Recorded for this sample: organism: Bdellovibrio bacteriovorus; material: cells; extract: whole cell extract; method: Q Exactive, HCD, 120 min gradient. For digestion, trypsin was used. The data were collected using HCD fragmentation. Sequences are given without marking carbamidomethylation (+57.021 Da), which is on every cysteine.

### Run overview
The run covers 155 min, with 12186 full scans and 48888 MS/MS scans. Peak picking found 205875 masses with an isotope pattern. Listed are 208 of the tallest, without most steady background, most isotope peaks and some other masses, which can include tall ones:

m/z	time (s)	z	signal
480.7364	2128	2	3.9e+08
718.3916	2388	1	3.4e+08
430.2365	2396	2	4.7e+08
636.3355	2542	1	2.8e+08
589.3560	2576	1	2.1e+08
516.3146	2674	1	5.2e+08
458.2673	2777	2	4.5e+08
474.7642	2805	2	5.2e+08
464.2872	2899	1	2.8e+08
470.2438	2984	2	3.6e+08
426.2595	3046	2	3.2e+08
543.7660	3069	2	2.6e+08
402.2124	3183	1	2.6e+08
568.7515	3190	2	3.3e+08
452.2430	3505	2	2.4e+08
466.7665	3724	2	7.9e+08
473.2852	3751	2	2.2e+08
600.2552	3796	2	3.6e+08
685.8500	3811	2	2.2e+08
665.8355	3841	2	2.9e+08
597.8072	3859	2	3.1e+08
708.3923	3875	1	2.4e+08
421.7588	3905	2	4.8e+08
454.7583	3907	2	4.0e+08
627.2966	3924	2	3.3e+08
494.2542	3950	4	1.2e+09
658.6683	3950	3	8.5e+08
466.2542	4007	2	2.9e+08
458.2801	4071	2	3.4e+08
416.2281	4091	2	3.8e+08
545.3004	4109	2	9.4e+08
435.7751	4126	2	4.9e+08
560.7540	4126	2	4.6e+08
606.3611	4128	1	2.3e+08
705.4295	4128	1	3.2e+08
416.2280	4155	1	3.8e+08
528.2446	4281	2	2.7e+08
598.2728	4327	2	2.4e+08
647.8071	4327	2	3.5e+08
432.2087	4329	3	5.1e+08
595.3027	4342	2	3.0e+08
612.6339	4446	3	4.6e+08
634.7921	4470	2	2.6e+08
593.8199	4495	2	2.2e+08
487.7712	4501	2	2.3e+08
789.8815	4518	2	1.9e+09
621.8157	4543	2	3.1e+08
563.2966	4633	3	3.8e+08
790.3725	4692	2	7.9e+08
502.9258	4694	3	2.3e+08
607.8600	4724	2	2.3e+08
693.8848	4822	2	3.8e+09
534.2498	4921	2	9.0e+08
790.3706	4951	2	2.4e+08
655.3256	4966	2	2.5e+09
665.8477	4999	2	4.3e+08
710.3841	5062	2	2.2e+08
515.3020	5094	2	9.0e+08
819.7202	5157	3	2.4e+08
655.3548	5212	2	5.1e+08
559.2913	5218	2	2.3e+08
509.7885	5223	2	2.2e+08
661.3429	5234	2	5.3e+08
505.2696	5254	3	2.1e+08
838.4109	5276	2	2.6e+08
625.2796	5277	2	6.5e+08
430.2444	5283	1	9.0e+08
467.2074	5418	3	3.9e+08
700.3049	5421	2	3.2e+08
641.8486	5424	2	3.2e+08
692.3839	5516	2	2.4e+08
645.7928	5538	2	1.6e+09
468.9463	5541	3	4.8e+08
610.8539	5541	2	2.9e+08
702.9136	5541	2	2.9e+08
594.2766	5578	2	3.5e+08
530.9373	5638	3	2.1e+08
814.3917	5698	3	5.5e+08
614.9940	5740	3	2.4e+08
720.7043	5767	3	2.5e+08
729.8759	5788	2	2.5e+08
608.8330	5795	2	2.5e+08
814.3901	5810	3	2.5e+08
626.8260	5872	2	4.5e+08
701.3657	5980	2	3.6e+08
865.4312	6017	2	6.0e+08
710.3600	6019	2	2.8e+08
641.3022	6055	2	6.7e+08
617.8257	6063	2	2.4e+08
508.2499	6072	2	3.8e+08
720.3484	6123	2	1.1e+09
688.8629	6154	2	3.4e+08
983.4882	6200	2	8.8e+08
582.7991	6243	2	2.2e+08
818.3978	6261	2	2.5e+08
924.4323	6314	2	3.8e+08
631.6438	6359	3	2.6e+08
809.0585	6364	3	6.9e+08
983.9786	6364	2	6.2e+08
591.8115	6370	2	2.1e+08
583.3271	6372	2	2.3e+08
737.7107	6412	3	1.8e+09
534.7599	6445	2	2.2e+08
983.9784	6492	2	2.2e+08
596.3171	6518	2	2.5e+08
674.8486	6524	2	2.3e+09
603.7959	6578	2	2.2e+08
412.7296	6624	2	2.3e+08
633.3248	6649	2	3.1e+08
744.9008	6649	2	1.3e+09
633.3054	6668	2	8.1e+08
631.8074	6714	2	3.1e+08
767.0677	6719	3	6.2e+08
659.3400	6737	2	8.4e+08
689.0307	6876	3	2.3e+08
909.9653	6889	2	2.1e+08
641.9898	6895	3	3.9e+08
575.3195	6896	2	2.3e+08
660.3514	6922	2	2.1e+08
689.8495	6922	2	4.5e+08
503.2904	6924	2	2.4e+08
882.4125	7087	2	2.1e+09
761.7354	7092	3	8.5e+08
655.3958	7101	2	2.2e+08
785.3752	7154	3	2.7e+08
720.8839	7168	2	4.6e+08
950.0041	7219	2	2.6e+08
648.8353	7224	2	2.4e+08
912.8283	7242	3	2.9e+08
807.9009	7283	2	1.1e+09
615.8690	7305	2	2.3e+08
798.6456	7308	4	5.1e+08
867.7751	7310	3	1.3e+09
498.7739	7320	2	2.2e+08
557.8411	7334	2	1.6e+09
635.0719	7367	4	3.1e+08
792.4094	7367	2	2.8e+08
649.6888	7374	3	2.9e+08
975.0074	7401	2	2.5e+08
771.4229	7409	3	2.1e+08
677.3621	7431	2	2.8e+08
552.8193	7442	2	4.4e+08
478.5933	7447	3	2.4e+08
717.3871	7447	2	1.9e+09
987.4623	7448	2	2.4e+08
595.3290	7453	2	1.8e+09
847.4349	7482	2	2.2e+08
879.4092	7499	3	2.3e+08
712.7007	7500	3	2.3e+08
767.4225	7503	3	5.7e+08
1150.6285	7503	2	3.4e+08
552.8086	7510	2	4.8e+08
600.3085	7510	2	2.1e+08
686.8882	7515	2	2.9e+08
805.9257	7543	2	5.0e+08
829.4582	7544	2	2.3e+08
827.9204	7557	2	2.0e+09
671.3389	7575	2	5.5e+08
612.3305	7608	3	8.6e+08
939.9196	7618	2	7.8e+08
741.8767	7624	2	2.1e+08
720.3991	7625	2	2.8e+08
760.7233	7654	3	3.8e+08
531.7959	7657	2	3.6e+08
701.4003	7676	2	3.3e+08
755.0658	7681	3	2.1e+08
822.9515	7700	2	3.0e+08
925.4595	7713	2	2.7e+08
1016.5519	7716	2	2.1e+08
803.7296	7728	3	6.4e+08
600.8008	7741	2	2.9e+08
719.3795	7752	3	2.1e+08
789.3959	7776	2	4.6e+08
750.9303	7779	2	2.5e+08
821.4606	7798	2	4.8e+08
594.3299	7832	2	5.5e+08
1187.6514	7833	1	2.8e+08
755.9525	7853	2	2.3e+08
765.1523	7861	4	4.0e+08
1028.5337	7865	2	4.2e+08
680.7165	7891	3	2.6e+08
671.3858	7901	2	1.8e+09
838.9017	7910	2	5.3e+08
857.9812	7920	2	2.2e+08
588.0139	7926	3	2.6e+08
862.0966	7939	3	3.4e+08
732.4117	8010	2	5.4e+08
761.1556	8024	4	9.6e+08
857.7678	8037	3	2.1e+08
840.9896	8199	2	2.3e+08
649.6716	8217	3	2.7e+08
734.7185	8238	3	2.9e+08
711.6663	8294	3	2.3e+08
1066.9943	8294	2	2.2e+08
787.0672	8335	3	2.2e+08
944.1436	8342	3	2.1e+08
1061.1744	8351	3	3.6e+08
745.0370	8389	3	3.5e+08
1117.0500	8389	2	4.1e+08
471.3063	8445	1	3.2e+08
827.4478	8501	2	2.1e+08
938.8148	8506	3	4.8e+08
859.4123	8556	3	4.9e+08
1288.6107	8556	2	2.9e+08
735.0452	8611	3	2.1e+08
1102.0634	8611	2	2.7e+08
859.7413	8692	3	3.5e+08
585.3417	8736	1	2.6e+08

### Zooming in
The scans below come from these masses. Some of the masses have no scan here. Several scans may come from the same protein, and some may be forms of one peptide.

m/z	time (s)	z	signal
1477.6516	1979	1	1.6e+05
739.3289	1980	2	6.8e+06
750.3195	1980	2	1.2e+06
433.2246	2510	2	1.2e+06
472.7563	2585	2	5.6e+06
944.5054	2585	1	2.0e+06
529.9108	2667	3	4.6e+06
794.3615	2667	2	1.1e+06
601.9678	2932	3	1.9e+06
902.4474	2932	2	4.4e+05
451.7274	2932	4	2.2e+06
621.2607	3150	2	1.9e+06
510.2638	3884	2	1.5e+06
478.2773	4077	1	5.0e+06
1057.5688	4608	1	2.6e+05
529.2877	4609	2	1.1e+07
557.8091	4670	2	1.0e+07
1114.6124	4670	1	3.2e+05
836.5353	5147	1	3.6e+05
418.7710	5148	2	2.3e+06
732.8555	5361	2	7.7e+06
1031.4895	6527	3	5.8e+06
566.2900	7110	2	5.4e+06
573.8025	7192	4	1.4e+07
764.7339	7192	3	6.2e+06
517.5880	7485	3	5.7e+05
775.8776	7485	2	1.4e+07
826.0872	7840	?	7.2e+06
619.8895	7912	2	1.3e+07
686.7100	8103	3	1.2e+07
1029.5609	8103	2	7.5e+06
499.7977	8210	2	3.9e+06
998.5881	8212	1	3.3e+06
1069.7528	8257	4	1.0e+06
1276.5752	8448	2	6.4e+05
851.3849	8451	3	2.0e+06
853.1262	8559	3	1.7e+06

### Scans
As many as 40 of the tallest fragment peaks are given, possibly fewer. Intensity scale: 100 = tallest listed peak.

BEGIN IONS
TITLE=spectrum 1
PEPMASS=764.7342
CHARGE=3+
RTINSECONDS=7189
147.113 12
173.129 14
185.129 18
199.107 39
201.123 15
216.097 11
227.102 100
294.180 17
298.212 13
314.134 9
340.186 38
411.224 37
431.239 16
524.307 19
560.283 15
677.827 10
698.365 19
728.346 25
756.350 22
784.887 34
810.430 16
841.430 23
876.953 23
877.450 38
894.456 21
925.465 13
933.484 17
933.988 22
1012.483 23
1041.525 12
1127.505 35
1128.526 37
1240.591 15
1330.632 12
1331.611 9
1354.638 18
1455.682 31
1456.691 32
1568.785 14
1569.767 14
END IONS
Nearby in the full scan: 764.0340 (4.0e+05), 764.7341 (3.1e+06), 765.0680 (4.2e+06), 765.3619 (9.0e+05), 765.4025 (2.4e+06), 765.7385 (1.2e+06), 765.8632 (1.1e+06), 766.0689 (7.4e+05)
Explained peaks: 147.113 y1 +K; 294.180 y2 +F; 431.239 y3 +H; 560.283 y4 +E; 810.430 y6 +HL; 1012.483 y8 +SD; 1127.505 y9 +D; 1240.591 y10 +I; 1354.638 y11 +N; 677.827 y11²⁺; 1455.682 y12 +T; 728.346 y12²⁺; 1568.785 y13 +I; 784.887 y13²⁺; 841.430 y14²⁺ +I; 876.953 y15²⁺ +A; 933.484 y16²⁺ +I; 201.123 b2 +LS; 173.129 a2; 185.129 int. IA; 199.107 int. PE-CO; 216.097 int. TN; 227.102 int. PE; 298.212 int. IAI; 314.134 int. SPE; 340.186 int. PEI; 411.224 int. PEIA; 524.307 int. PEIAI; 877.450 y15²⁺ 13C; 933.988 y16²⁺ 13C; 1456.691 y12 13C
Leading candidate: LSPEIAIITNIDSDHLEHFK
Confidence: 99%

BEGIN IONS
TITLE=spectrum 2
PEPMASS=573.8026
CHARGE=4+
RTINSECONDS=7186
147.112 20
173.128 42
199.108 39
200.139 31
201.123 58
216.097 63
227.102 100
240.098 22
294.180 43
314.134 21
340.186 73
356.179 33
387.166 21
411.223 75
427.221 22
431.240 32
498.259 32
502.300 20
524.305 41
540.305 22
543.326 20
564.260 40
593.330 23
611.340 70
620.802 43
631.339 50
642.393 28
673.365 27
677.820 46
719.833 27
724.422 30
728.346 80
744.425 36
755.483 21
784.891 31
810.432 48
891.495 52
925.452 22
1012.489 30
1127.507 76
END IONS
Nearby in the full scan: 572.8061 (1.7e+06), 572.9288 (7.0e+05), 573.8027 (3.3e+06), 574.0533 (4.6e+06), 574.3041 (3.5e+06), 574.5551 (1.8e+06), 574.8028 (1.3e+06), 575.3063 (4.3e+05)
Same neutral mass as scan 1, at another charge and at about the same time. Shared peaks include scan 1's y2, y3, y6, y8, y9, y11²⁺, y12²⁺ and y13²⁺.
Explained peaks: 147.112 y1 +K; 294.180 y2 +F; 431.240 y3 +H; 673.365 y5 +LE; 810.432 y6 +H; 925.452 y7 +D; 1012.489 y8 +S; 1127.507 y9 +D; 564.260 y9²⁺; 620.802 y10²⁺ +I; 677.820 y11²⁺ +N; 728.346 y12²⁺ +T; 784.891 y13²⁺ +I; 201.123 b2 +LS; 427.221 b4 +PE; 540.305 b5 +I; 611.340 b6 +A; 724.422 b7 +I; 719.833 y12-NH3²⁺; 593.330 b6-H2O; 173.128 a2; 199.108 int. PE-CO; 216.097 int. TN; 227.102 int. PE; 314.134 int. SPE; 340.186 int. PEI; 411.223 int. PEIA; 524.305 int. PEIAI
Leading candidate: LSPEIAIITNIDSDHLEHFK
Confidence: 99%

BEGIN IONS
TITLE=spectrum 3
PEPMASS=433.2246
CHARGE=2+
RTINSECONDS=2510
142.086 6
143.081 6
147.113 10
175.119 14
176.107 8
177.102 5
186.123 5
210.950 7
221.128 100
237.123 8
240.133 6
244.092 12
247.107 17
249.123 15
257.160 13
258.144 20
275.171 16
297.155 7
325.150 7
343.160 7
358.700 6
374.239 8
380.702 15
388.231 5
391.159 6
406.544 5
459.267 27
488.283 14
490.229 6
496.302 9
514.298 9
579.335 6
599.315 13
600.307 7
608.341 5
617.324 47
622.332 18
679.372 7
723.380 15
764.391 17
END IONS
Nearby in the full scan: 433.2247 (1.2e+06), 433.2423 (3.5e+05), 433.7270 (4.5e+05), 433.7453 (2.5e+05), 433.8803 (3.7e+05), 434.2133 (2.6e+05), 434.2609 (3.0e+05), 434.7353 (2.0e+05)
Explained peaks: 147.113 y1 +K; 275.171 y2 +Q; 374.239 y3 +V; 488.283 y4 +N; 617.324 y5 +E; 764.391 y6 +F; 249.123 b2 +TF; 257.160 y2-H2O; 258.144 y2-NH3; 599.315 y5-H2O; 221.128 a2; 244.092 int. EN; 325.150 int. ENV-H2O; 343.160 int. ENV; 391.159 int. FEN; 490.229 int. FENV
Leading candidate: TFENVQK
Confidence: 99%

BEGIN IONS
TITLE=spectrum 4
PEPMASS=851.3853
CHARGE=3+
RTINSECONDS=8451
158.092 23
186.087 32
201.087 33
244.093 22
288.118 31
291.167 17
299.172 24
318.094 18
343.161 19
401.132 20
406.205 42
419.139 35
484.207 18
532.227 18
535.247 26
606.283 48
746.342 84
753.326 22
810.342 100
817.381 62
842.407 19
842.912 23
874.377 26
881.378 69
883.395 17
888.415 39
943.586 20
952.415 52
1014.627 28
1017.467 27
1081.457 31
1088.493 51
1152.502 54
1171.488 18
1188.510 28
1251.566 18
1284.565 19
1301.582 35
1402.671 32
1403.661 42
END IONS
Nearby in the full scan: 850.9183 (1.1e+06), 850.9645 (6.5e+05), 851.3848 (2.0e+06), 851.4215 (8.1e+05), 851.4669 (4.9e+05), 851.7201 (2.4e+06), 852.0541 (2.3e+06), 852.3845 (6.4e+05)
Explained peaks: 406.205 y4; 535.247 y5 +E; 606.283 y6 +A; 753.326 y7 +M[+15.9949]; 810.342 y8 +G; 881.378 y9 +A; 952.415 y10 +A; 1081.457 y11 +E; 1152.502 y12 +A; 1251.566 y13 +V; 318.094 b3 +SDD; 419.139 b4 +T; 532.227 b5 +L; 874.377 b8 +DNL; 1188.510 b11 +ADQ; 1301.582 b12 +L; 158.092 y1-NH3; 746.342 y8-CH4SO; 817.381 y9-CH4SO; 888.415 y10-CH4SO; 1088.493 y12-CH4SO; 401.132 b4-H2O; 1171.488 b11-NH3; 1284.565 b12-NH3; 201.087 int. AE; 244.093 int. DQ; 288.118 int. AES; 299.172 int. NLA; 343.161 int. LDN
Leading candidate: SDDTLDNLADQLVAEAAGM[+15.9949]AESSGR
Confidence: 99%

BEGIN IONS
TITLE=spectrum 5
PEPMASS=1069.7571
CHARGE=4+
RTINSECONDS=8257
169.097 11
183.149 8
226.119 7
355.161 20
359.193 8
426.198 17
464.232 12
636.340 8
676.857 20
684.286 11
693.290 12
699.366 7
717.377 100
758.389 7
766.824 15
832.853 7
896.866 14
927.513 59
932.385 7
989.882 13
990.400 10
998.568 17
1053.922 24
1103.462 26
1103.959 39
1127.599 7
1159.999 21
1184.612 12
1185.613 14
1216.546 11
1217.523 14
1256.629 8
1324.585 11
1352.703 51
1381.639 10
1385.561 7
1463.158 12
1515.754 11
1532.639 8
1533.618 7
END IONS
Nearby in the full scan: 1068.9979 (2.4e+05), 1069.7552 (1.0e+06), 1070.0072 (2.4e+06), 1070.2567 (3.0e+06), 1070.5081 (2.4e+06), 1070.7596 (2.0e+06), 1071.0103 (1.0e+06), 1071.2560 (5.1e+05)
Explained peaks: 464.232 y4; 717.377 y7 +PGV; 359.193 y7²⁺; 927.513 y9 +PI; 998.568 y10 +A; 1127.599 y11 +E; 1184.612 y12 +G; 1352.703 y14 +PA; 676.857 y14²⁺; 1515.754 y15 +Y; 758.389 y15²⁺; 1385.561 b11; 693.290 b11²⁺; 1532.639 b12 +F; 766.824 b12²⁺; 896.866 b14²⁺ +ME; 932.385 b15²⁺ +A; 1053.922 b17²⁺ +DQ; 1103.462 b18²⁺ +V; 1159.999 b19²⁺ +L; 1216.546 b20²⁺ +L; 1324.585 b22²⁺ +TD; 699.366 y7-H2O; 684.286 b11-H2O²⁺; 169.097 int. PA; 226.119 int. PAG; 355.161 int. PAGE; 426.198 int. PAGEA; 1103.959 b18²⁺ 13C; 1185.613 y12 13C
Leading candidate: TQHCWHDFTTAFMEADQVLLTDIYPAGEAPIPGVTSEK
Confidence: 90%

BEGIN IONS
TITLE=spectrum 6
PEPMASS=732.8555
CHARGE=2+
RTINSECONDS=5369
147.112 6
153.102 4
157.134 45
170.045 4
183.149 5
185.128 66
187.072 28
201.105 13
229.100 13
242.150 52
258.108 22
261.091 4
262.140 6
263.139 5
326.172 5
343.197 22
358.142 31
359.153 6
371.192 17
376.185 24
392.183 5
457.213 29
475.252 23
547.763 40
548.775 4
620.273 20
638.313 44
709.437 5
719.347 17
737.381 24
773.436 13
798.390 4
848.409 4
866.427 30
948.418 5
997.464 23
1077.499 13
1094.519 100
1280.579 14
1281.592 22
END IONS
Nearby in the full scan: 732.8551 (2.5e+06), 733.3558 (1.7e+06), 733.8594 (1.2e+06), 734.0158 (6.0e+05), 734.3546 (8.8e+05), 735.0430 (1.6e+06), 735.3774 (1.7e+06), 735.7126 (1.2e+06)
Explained peaks: 147.112 y1 +K; 262.140 y2 +D; 376.185 y3 +N; 475.252 y4 +V; 638.313 y5 +Y; 737.381 y6 +V; 866.427 y7 +E; 997.464 y8 +M; 1094.519 y9 +P; 547.763 y9²⁺; 1280.579 y11 +GE; 185.128 b2 +LA; 242.150 b3 +G; 371.192 b4 +E; 359.153 y3-NH3; 848.409 y7-H2O; 1077.499 y9-NH3; 157.134 a2; 343.197 a4; 187.072 int. GE; 201.105 int. PM-CO; 229.100 int. PM; 258.108 int. AGE; 261.091 int. ME; 263.139 int. VY; 358.142 int. EPM; 392.183 int. EVY; 457.213 int. PMEV; 620.273 int. PMEVY; 719.347 int. PMEVYV
Leading candidate: LAGEPMEVYVNDK
Confidence: 99%

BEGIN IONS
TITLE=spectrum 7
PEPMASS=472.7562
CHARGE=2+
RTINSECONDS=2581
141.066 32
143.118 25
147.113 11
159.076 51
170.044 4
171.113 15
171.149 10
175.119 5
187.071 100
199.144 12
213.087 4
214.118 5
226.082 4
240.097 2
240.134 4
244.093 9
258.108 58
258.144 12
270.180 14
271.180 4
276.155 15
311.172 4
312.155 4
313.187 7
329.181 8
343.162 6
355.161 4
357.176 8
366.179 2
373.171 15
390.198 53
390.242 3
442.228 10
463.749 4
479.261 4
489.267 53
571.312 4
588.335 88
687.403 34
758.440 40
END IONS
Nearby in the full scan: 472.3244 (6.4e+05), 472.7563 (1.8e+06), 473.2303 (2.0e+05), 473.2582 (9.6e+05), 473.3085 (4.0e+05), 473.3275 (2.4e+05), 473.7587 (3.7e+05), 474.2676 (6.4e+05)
Explained peaks: 147.113 y1 +K; 276.155 y2 +E; 390.198 y3 +N; 489.267 y4 +V; 588.335 y5 +V; 687.403 y6 +V; 758.440 y7 +A; 187.071 b2 +GE; 258.108 b3 +A; 357.176 b4 +V; 258.144 y2-H2O; 373.171 y3-NH3; 571.312 y5-NH3; 240.097 b3-H2O; 159.076 a2; 329.181 a4; 463.749 parent-H2O²⁺; 143.118 int. AV-CO; 171.113 int. AV; 171.149 int. VV-CO; 199.144 int. VV; 214.118 int. VN; 226.082 int. NE-H2O; 244.093 int. NE; 270.180 int. AVV; 313.187 int. VVN; 343.162 int. VNE; 442.228 int. VVNE
Leading candidate: GEAVVVNEK
Confidence: 99%

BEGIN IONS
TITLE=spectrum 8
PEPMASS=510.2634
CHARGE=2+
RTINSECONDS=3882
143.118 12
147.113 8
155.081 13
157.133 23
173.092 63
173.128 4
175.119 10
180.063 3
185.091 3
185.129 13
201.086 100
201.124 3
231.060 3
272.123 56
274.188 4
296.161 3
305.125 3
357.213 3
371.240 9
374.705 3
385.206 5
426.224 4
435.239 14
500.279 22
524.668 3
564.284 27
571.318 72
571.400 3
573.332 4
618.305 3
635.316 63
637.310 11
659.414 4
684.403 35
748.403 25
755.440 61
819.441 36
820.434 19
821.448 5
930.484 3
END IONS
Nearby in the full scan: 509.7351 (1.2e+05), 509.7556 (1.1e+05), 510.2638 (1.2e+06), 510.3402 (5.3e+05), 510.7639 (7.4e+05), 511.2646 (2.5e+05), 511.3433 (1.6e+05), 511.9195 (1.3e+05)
Explained peaks: 175.119 y1 +R; 435.239 y3 +IM[+15.9949]; 564.284 y4 +E; 635.316 y5 +A; 748.403 y6 +L; 374.705 y6²⁺; 819.441 y7 +A; 201.086 b2 +AE; 272.123 b3 +A; 385.206 b4 +L; 305.125 y2-NH3; 371.240 y3-CH4SO; 571.318 y5-CH4SO; 684.403 y6-CH4SO; 755.440 y7-CH4SO; 930.484 y8-H2O; 173.092 a2; 357.213 a4; 157.133 int. AL-CO; 185.129 int. AL
Leading candidate: AEALAEIM[+15.9949]R
Confidence: 99%

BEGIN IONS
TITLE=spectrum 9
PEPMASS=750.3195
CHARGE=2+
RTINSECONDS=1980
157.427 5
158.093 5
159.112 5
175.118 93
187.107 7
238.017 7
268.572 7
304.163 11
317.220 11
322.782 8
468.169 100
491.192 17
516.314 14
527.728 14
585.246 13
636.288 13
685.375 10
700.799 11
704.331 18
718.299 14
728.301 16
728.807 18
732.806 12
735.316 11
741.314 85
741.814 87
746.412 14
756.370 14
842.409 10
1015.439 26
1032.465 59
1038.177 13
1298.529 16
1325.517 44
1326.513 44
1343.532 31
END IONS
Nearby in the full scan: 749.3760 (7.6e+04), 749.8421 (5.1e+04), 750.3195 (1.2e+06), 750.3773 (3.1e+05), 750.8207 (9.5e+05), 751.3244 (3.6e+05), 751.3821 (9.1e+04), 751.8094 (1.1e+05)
Explained peaks: 175.118 y1 +R; 304.163 y2 +E; 704.331 y6; 1032.465 y9 +QAE; 585.246 y10²⁺ +D[+21.9819]; 187.107 b2 +VS; 468.169 b5 +GSD[+21.9819]; 1325.517 b13; 158.093 y1-NH3; 1015.439 y9-NH3; 159.112 a2; 741.314 parent-H2O²⁺; 741.814 parent-NH3²⁺; 1326.513 b13 13C
Leading candidate: VSGSDQAENANTER and a sodium ion in place of a proton (+21.982 Da), position not fixed by the fragments
Confidence: 90%

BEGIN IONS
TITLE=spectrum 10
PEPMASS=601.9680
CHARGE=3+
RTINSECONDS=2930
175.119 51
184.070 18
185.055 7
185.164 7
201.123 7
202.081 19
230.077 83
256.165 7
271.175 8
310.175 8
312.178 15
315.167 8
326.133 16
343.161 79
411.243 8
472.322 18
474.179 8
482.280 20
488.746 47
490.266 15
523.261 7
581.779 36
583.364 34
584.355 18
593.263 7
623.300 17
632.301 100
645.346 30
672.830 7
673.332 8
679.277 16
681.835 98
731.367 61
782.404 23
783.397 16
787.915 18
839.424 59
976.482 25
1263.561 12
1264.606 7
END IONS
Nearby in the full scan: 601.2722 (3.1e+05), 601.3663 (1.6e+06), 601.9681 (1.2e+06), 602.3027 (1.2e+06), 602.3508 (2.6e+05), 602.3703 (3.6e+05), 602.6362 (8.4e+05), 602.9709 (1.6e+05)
Explained peaks: 175.119 y1 +R; 312.178 y2 +H; 411.243 y3 +V; 482.280 y4 +A; 645.346 y5 +Y; 782.404 y6 +H; 839.424 y7 +G; 976.482 y8 +H; 488.746 y8²⁺; 581.779 y10²⁺ +GE; 632.301 y11²⁺ +T; 681.835 y12²⁺ +V; 731.367 y13²⁺ +V; 787.915 y14²⁺ +L; 230.077 b2 +ND; 343.161 b3 +L; 623.300 y11-H2O²⁺; 672.830 y12-H2O²⁺; 326.133 b3-NH3; 202.081 a2; 315.167 a3; 201.123 int. VT; 673.332 y12-H2O²⁺ 13C
Leading candidate: NDLVVTGEHGHYAVHR
Confidence: 99%

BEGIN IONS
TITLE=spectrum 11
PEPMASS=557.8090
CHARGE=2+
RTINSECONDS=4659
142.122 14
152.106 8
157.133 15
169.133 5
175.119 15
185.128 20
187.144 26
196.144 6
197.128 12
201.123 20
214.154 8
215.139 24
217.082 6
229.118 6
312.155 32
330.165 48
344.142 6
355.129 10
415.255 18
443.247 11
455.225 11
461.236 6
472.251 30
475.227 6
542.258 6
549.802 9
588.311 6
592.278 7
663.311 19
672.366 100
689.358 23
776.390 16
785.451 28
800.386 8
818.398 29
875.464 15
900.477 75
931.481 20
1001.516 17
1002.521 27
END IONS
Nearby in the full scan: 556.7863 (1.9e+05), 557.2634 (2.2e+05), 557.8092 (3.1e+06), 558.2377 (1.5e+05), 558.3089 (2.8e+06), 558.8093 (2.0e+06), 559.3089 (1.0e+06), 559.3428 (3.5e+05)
Explained peaks: 175.119 y1 +R; 472.251 y4 +PAE; 672.366 y6 +IS; 785.451 y7 +I; 900.477 y8 +D; 1001.516 y9 +T; 215.139 b2 +LT; 330.165 b3 +D; 443.247 b4 +I; 455.225 y4-NH3; 542.258 y5-NH3; 197.128 b2-H2O; 312.155 b3-H2O; 187.144 a2; 415.255 a4; 201.123 int. IS; 217.082 int. TD; 229.118 int. DI
Leading candidate: LTDIISPAER
Confidence: 99%

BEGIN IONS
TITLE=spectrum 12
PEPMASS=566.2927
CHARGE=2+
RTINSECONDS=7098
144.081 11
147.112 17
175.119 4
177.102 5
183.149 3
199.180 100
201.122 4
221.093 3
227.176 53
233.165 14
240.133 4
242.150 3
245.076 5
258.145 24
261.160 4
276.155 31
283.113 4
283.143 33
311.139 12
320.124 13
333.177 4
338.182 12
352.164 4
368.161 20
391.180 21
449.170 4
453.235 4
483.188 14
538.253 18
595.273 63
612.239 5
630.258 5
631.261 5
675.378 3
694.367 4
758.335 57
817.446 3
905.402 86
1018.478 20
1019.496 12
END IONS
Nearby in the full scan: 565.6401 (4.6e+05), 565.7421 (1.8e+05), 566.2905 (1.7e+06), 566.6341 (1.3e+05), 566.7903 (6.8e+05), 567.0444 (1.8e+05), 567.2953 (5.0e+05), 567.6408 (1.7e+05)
Explained peaks: 147.112 y1 +K; 276.155 y2 +E; 391.180 y3 +D; 538.253 y4 +F; 595.273 y5 +G; 758.335 y6 +Y; 905.402 y7 +F; 1018.478 y8 +L; 227.176 b2 +IL; 258.145 y2-H2O; 199.180 a2; 221.093 int. YG; 233.165 int. LF-CO; 245.076 int. DE; 261.160 int. LF; 283.143 int. FY-CO; 311.139 int. FY; 320.124 int. GFD; 368.161 int. FYG; 483.188 int. YGFD
Leading candidate: ILFYGFDEK
Confidence: 90%

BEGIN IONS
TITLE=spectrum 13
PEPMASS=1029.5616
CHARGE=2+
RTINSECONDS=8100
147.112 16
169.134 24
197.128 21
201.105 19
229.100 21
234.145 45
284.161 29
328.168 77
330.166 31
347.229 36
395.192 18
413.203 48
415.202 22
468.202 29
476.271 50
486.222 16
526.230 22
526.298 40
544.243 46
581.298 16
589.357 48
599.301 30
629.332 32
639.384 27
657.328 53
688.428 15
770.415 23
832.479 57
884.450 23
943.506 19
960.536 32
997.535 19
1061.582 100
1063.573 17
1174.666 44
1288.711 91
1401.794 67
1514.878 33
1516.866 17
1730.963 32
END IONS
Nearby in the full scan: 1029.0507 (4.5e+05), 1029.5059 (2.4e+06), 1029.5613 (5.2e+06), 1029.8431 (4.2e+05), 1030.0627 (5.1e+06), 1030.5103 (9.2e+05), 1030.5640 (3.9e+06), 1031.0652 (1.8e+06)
Explained peaks: 147.112 y1 +K; 234.145 y2 +S; 347.229 y3 +L; 476.271 y4 +E; 589.357 y5 +I; 688.428 y6 +V; 832.479 y8 +GS; 960.536 y9 +Q; 1061.582 y10 +T; 1174.666 y11 +L; 1288.711 y12 +N; 1401.794 y13 +L; 1514.878 y14 +L; 1730.963 y16 +SE; 229.100 b2 +MP; 328.168 b3 +V; 415.202 b4 +S; 544.243 b5 +E; 657.328 b6 +L; 770.415 b7 +L; 884.450 b8 +N; 997.535 b9 +L; 943.506 y9-NH3; 526.230 b5-H2O; 201.105 a2; 629.332 a6; 169.134 int. PV-CO; 197.128 int. PV; 284.161 int. PVS; 330.166 int. SEL; 413.203 int. PVSE
Leading candidate: MPVSELLNLTQGSVIELSK
Confidence: 99%

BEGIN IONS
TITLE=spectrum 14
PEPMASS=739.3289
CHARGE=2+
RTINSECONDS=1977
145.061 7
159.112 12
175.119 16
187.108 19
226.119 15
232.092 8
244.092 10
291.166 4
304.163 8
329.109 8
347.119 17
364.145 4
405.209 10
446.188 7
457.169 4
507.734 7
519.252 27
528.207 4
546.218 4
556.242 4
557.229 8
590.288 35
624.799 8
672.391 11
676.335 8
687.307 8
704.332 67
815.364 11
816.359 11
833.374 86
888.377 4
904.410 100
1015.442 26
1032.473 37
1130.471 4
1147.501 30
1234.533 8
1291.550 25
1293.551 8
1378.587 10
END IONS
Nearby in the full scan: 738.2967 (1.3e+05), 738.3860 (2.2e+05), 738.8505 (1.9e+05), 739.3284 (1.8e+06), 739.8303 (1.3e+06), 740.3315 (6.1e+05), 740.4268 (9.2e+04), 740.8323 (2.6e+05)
Against scan 9, this peptide measures about 21.98 Da lighter. Recurring here: that scan's b2, y1, y2, y6 and y9. Shifted by that mass: that scan's b5 to 446.188.
Explained peaks: 175.119 y1 +R; 304.163 y2 +E; 405.209 y3 +T; 519.252 y4 +N; 590.288 y5 +A; 704.332 y6 +N; 833.374 y7 +E; 904.410 y8 +A; 1032.473 y9 +Q; 1147.501 y10 +D; 1234.533 y11 +S; 1291.550 y12 +G; 1378.587 y13 +S; 187.108 b2 +VS; 446.188 b5 +GSD; 888.377 b9; 687.307 y6-NH3; 815.364 y7-H2O; 1015.442 y9-NH3; 507.734 y9-H2O²⁺; 1130.471 y10-NH3; 226.119 b3-H2O; 556.242 b6-H2O; 159.112 a2; 145.061 int. SG; 232.092 int. SGS; 244.092 int. DQ; 347.119 int. SGSD; 816.359 y7-H2O 13C
Leading candidate: VSGSDQAENANTER
Confidence: 99%

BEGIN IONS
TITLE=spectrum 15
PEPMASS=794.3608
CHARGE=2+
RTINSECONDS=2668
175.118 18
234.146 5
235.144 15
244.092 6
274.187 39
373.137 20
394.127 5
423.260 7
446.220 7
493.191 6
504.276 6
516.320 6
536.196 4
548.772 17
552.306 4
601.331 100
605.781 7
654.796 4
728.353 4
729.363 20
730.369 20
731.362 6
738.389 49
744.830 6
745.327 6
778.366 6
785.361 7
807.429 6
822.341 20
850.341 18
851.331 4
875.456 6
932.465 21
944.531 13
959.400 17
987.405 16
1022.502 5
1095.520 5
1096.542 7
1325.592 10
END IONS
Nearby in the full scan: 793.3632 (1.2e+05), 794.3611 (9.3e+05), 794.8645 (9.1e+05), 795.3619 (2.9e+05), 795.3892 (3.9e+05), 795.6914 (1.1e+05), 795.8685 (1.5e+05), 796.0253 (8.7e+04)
Explained peaks: 175.118 y1 +R; 274.187 y2 +V; 504.276 y4 +TE; 601.331 y5 +P; 738.389 y6 +H; 875.456 y7 +H; 932.465 y8 +G; 1095.520 y9 +Y; 605.781 y10²⁺ +D; 1325.592 y11 +D; 744.830 y12²⁺ +Y; 493.191 b4; 850.341 b7 +YGH; 987.405 b8 +H; 654.796 y11-NH3²⁺; 235.144 a2; 822.341 a7; 959.400 a8; 785.361 parent-H2O²⁺; 394.127 int. YDD; 745.327 y12²⁺ 13C
Leading candidate: VYDDYGHHPTEVR
Confidence: 99%

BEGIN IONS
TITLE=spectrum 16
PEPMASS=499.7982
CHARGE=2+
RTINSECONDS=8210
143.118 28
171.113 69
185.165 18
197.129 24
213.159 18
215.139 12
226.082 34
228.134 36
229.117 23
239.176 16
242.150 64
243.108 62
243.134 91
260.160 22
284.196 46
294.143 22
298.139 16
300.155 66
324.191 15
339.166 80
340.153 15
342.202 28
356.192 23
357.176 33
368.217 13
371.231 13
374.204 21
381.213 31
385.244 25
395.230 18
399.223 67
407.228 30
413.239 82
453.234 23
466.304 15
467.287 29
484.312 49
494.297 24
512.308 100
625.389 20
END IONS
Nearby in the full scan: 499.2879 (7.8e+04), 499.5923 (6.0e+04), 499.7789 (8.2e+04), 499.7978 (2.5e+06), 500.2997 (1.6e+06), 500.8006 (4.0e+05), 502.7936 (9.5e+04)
Explained peaks: 260.160 y2 +QL; 374.204 y3 +N; 171.113 b2 +LG; 284.196 b3 +L; 413.239 b4 +E; 512.308 b5 +V; 625.389 b6 +L; 242.150 y2-H2O; 243.134 y2-NH3; 356.192 y3-H2O; 357.176 y3-NH3; 395.230 b4-H2O; 494.297 b5-H2O; 143.118 a2; 385.244 a4; 484.312 a5; 300.155 int. GLE; 324.191 int. LEV-H2O; 342.202 int. LEV; 399.223 int. GLEV
Leading candidate: LGLEVLNQL
Confidence: 99%

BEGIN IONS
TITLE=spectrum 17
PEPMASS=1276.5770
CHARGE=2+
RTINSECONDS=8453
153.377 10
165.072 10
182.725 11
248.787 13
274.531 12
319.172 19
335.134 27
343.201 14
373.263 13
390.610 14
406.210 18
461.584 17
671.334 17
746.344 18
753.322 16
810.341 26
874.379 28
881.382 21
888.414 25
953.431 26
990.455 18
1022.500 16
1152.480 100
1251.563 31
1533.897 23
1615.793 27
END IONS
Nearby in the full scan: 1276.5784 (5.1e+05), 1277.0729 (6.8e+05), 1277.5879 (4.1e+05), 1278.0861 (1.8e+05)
The same neutral mass as scan 4, in a different charge state and at about the same time. The peaks in common include that scan's b8, y4, y7, y8, y9, y12 and y13.
Explained peaks: 319.172 y3 +SGR; 406.210 y4 +S; 753.322 y7 +M[+15.9949]AE; 810.341 y8 +G; 881.382 y9 +A; 1152.480 y12 +AEA; 1251.563 y13 +V; 874.379 b8; 746.344 y8-CH4SO; 888.414 y10-CH4SO
Leading candidate: SDDTLDNLADQLVAEAAGM[+15.9949]AESSGR
Confidence: 90%

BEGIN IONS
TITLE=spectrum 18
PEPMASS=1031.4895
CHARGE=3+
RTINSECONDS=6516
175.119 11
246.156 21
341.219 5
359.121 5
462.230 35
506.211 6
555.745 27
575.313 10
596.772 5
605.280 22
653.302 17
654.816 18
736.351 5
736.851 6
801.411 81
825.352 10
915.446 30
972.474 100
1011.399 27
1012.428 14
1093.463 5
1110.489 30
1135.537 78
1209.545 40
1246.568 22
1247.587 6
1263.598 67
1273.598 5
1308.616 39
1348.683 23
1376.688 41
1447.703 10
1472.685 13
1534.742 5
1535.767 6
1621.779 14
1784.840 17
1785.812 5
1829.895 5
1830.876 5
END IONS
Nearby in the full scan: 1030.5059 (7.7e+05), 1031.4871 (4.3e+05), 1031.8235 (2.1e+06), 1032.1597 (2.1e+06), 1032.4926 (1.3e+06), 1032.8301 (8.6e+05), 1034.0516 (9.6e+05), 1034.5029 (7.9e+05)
Explained peaks: 175.119 y1 +R; 246.156 y2 +A; 462.230 y4 +SE; 575.313 y5 +I; 801.411 y7 +PE; 915.446 y8 +N; 972.474 y9 +G; 1135.537 y10 +Y; 1263.598 y11 +Q; 1376.688 y12 +I; 1447.703 y13 +A; 1534.742 y14 +S; 1621.779 y15 +S; 1784.840 y16 +Y; 653.302 b7; 825.352 b9 +GD; 1011.399 b11 +AD; 506.211 b11²⁺; 1110.489 b12 +V; 555.745 b12²⁺; 1209.545 b13 +V; 605.280 b13²⁺; 1308.616 b14 +V; 654.816 b14²⁺; 736.351 b15²⁺ +Y; 1829.895 b19; 1246.568 y11-NH3; 1093.463 b12-NH3; 596.772 b13-NH3²⁺; 359.121 int. GDAD; 736.851 b15²⁺ 13C
Leading candidate: GHASSNVGDADVVVYSSAIQYGNPEISEAR
Confidence: 99%

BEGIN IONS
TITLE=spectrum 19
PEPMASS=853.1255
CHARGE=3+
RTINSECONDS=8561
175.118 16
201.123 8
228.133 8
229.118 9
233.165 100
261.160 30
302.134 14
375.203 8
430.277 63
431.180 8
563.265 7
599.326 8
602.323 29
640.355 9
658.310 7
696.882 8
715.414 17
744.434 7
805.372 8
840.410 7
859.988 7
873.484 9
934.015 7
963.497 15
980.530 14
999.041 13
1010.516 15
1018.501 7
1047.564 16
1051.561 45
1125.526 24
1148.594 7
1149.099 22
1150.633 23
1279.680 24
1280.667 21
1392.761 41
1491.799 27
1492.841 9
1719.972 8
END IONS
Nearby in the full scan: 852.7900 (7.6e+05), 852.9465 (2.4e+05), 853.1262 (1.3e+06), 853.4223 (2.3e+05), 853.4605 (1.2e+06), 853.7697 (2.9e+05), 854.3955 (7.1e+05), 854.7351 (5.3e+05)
Explained peaks: no assignments
Leading candidate: no peptide assigned

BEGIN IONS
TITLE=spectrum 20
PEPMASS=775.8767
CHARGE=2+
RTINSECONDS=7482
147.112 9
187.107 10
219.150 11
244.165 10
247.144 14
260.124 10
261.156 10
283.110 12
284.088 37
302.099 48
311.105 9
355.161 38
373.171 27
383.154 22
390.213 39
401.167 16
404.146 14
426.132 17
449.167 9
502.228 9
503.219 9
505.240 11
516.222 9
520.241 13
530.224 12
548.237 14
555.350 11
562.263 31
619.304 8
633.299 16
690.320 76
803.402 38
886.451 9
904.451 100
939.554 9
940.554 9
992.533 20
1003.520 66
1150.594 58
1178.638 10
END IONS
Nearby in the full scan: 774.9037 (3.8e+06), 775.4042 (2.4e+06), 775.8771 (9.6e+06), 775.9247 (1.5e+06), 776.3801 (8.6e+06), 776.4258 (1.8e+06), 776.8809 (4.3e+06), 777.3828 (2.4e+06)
Explained peaks: 147.112 y1 +K; 390.213 y3 +GW; 505.240 y4 +D; 562.263 y5 +G; 633.299 y6 +A; 690.320 y7 +G; 803.402 y8 +L; 904.451 y9 +T; 1003.520 y10 +V; 1150.594 y11 +F; 302.099 b3 +EGD; 401.167 b4 +V; 548.237 b5 +F; 886.451 y9-H2O; 284.088 b3-H2O; 383.154 b4-H2O; 530.224 b5-H2O; 373.171 a4; 520.241 a5; 219.150 int. VF-CO; 247.144 int. VF
Leading candidate: EGDVFVTLGAGDGWK
Confidence: 99%

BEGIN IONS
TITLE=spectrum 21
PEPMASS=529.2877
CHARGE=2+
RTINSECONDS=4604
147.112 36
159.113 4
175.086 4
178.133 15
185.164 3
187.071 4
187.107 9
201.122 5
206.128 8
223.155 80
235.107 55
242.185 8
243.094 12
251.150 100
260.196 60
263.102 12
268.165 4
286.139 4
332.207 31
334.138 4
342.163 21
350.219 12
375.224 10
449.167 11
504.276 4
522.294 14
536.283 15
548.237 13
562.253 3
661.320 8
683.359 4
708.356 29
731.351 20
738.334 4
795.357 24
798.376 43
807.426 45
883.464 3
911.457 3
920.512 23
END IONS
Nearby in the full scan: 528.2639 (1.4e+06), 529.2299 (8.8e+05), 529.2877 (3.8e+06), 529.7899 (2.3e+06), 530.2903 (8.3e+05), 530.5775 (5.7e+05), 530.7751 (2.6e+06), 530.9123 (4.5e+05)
Explained peaks: 147.112 y1 +K; 260.196 y2 +L; 375.224 y3 +D; 522.294 y4 +F; 708.356 y6 +GE; 807.426 y7 +V; 920.512 y8 +L; 251.150 b2 +HL; 350.219 b3 +V; 536.283 b5 +GE; 683.359 b6 +F; 798.376 b7 +D; 911.457 b8 +L; 242.185 y2-H2O; 504.276 y4-H2O; 332.207 b3-H2O; 223.155 a2; 883.464 a8; 187.071 int. GE; 235.107 int. FD-CO; 263.102 int. FD; 286.139 int. VGE; 334.138 int. GEF; 449.167 int. GEFD
Leading candidate: HLVGEFDLK
Confidence: 99%

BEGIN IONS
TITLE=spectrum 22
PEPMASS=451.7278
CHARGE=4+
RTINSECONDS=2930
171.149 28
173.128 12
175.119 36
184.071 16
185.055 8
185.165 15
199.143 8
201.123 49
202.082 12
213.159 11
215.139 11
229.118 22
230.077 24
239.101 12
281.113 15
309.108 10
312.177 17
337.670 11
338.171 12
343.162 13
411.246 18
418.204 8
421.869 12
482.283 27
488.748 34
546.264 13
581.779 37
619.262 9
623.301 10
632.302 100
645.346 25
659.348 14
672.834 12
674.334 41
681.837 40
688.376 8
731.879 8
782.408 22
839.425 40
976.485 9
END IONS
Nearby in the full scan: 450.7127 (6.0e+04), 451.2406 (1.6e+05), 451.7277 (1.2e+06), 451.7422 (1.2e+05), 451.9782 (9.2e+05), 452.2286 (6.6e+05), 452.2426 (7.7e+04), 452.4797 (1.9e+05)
The same neutral mass as scan 10, in a different charge state and at about the same time. The peaks in common include that scan's y5, y6, y7, y8, y8²⁺, y10²⁺, y11²⁺ and y12²⁺.
Explained peaks: 175.119 y1 +R; 312.177 y2 +H; 411.246 y3 +V; 482.283 y4 +A; 645.346 y5 +Y; 782.408 y6 +H; 839.425 y7 +G; 976.485 y8 +H; 488.748 y8²⁺; 581.779 y10²⁺ +GE; 632.302 y11²⁺ +T; 421.869 y11³⁺; 681.837 y12²⁺ +V; 230.077 b2 +ND; 343.162 b3 +L; 623.301 y11-H2O²⁺; 672.834 y12-H2O²⁺; 202.082 a2; 171.149 int. VV-CO; 173.128 int. VT-CO; 185.165 int. LV-CO; 199.143 int. VV; 201.123 int. VT; 213.159 int. LV; 229.118 int. DL
Leading candidate: NDLVVTGEHGHYAVHR
Confidence: 99%

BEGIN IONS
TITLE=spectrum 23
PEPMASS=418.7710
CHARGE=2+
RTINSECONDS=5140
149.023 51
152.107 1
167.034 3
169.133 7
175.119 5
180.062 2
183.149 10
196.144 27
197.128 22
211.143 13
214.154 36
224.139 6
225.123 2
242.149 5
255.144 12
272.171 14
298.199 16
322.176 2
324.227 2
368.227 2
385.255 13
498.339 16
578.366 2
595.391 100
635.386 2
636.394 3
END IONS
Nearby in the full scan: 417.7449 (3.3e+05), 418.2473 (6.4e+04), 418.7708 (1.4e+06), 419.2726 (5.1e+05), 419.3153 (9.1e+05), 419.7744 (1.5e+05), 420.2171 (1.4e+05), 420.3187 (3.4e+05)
Explained peaks: 175.119 y1 +R; 272.171 y2 +P; 385.255 y3 +I; 498.339 y4 +L; 595.391 y5 +P; 298.199 y5²⁺; 242.149 b2 +QI; 255.144 y2-NH3; 368.227 y3-NH3; 578.366 y5-NH3; 224.139 b2-H2O; 225.123 b2-NH3; 322.176 b3-NH3; 214.154 a2; 183.149 int. IP-CO; 211.143 int. IP; 324.227 int. IPL
Leading candidate: QIPLIPR
Confidence: 99%

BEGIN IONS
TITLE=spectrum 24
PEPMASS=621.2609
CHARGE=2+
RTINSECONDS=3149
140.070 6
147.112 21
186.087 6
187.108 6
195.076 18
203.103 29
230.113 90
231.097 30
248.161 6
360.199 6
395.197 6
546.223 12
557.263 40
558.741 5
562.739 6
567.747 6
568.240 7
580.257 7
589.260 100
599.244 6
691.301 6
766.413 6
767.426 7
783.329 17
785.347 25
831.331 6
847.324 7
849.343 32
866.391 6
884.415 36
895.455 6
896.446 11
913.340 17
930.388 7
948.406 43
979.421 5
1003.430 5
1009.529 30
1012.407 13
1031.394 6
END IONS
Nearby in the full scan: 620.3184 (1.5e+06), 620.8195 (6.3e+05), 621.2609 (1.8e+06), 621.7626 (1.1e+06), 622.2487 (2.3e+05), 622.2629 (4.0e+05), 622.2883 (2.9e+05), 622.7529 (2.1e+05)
Explained peaks: no assignments
Leading candidate: none found

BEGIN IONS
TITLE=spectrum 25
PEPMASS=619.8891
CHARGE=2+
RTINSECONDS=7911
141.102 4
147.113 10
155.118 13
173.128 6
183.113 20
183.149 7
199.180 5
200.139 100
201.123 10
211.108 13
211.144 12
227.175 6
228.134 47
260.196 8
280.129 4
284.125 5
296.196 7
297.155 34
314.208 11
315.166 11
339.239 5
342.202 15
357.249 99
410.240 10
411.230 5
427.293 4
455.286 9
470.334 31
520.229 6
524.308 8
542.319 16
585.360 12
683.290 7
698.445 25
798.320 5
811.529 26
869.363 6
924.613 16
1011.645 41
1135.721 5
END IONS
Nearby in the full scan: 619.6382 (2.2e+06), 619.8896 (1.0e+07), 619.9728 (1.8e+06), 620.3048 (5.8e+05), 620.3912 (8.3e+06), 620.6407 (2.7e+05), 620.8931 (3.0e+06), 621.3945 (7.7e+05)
Explained peaks: 147.113 y1 +K; 260.196 y2 +L; 357.249 y3 +P; 470.334 y4 +I; 585.360 y5 +D; 698.445 y6 +L; 811.529 y7 +I; 924.613 y8 +L; 1011.645 y9 +S; 228.134 b2 +NL; 315.166 b3 +S; 339.239 y3-H2O; 211.108 b2-NH3; 297.155 b3-H2O; 410.240 b4-H2O; 524.308 b5-NH3; 200.139 a2; 173.128 int. LS-CO; 183.113 int. LS-H2O; 183.149 int. IP-CO; 199.180 int. LI-CO; 201.123 int. LS; 211.144 int. IP; 227.175 int. LI; 296.196 int. LSL-H2O; 314.208 int. LSL; 342.202 int. ILD; 427.293 int. LSLI; 455.286 int. LILD
Leading candidate: NLSLILDIPLK
Confidence: 99%
Probable co-eluting peptide: VVFPDAFIVADYACNR [z=3] - 520.229 y4; 683.290 y5; 798.320 y6; 869.363 y7

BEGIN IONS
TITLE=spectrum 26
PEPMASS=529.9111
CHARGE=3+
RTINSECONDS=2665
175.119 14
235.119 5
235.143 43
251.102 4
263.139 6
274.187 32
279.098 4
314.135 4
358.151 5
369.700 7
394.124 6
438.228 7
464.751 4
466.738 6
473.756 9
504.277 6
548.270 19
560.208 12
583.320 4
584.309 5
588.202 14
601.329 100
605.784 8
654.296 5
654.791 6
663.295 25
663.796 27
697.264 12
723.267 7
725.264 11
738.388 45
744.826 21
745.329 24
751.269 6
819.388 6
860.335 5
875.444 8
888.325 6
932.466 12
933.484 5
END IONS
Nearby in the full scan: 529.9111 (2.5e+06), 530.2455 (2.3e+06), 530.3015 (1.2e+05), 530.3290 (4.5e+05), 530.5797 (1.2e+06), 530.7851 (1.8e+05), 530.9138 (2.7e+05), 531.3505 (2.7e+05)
The same neutral mass as scan 15, in a different charge state and at about the same time. Shared peaks include scan 15's y2, y4, y5, y6, y7, y8, y10²⁺ and y12²⁺.
Explained peaks: 175.119 y1 +R; 274.187 y2 +V; 504.277 y4 +TE; 601.329 y5 +P; 738.388 y6 +H; 369.700 y6²⁺; 875.444 y7 +H; 438.228 y7²⁺; 932.466 y8 +G; 466.738 y8²⁺; 548.270 y9²⁺ +Y; 605.784 y10²⁺ +D; 663.295 y11²⁺ +D; 744.826 y12²⁺ +Y; 263.139 b2 +VY; 583.320 y5-H2O; 584.309 y5-NH3; 654.296 y11-H2O²⁺; 235.143 a2; 235.119 int. HP; 251.102 int. YD-CO; 279.098 int. YD; 358.151 int. YGH; 394.124 int. YDD; 654.791 y11-H2O²⁺ 13C; 663.796 y11²⁺ 13C; 745.329 y12²⁺ 13C
Leading candidate: VYDDYGHHPTEVR
Confidence: 99%

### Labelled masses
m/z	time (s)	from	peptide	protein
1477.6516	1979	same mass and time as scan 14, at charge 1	VSGSDQAENANTER	murC
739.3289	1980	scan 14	VSGSDQAENANTER	murC
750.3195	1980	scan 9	VSGSDQAENANTER with a sodium ion in place of a proton (+21.982 Da) (unlocalised)	murC
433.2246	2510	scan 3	TFENVQK	murC
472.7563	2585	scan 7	GEAVVVNEK	fliN
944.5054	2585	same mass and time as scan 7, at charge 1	GEAVVVNEK	fliN
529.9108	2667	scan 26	VYDDYGHHPTEVR	murC
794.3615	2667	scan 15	VYDDYGHHPTEVR	murC
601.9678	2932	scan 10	NDLVVTGEHGHYAVHR	murC
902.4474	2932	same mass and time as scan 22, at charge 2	NDLVVTGEHGHYAVHR	murC
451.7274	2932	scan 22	NDLVVTGEHGHYAVHR	murC
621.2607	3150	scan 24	no label	-
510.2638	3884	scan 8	AEALAEIM[+15.9949]R	murC
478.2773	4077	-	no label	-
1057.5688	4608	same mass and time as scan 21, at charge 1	HLVGEFDLK	murC
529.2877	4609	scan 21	HLVGEFDLK	murC
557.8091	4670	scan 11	LTDIISPAER	fliN
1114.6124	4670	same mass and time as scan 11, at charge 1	LTDIISPAER	fliN
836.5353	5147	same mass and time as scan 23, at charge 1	QIPLIPR	murC
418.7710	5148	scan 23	QIPLIPR	murC
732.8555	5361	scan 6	LAGEPMEVYVNDK	fliN
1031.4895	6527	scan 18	GHASSNVGDADVVVYSSAIQYGNPEISEAR	murC
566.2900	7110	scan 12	ILFYGFDEK	murC
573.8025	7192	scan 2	LSPEIAIITNIDSDHLEHFK	murC
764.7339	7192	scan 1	LSPEIAIITNIDSDHLEHFK	murC
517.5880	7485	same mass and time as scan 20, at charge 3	EGDVFVTLGAGDGWK	murC
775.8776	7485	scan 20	EGDVFVTLGAGDGWK	murC
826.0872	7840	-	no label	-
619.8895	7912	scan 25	NLSLILDIPLK	fliN
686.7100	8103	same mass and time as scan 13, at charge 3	MPVSELLNLTQGSVIELSK	fliN
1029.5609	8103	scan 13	MPVSELLNLTQGSVIELSK	fliN
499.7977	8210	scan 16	LGLEVLNQL	murC
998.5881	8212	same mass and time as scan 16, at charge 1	LGLEVLNQL	murC
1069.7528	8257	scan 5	TQHCWHDFTTAFMEADQVLLTDIYPAGEAPIPGVTSEK	murC
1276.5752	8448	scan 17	SDDTLDNLADQLVAEAAGM[+15.9949]AESSGR	fliN
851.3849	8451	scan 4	SDDTLDNLADQLVAEAAGM[+15.9949]AESSGR	fliN
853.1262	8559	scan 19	no label	-

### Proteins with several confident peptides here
- Scans 1, 2, 3, 5, 8, 9, 10, 12, 14, 15, 16, 18, 20, 21, 22, 23 and 26: 13 peptides of UDP-N-acetylmuramate--L-alanine ligase (murC, P61676). These scans cover residues 32-45, 56-85, 88-103, 171-197, 232-256, 265-273, 325-337, 364-401 and 430-453 of its 453 residues.
- Scans 4, 6, 7, 11, 13, 17 and 25: 6 peptides of Flagellar motor switch protein FliN (fliN, Q6MI47). These scans cover residues 2-26, 39-49, 59-90, 95-103 and 108-117 of its 122 residues.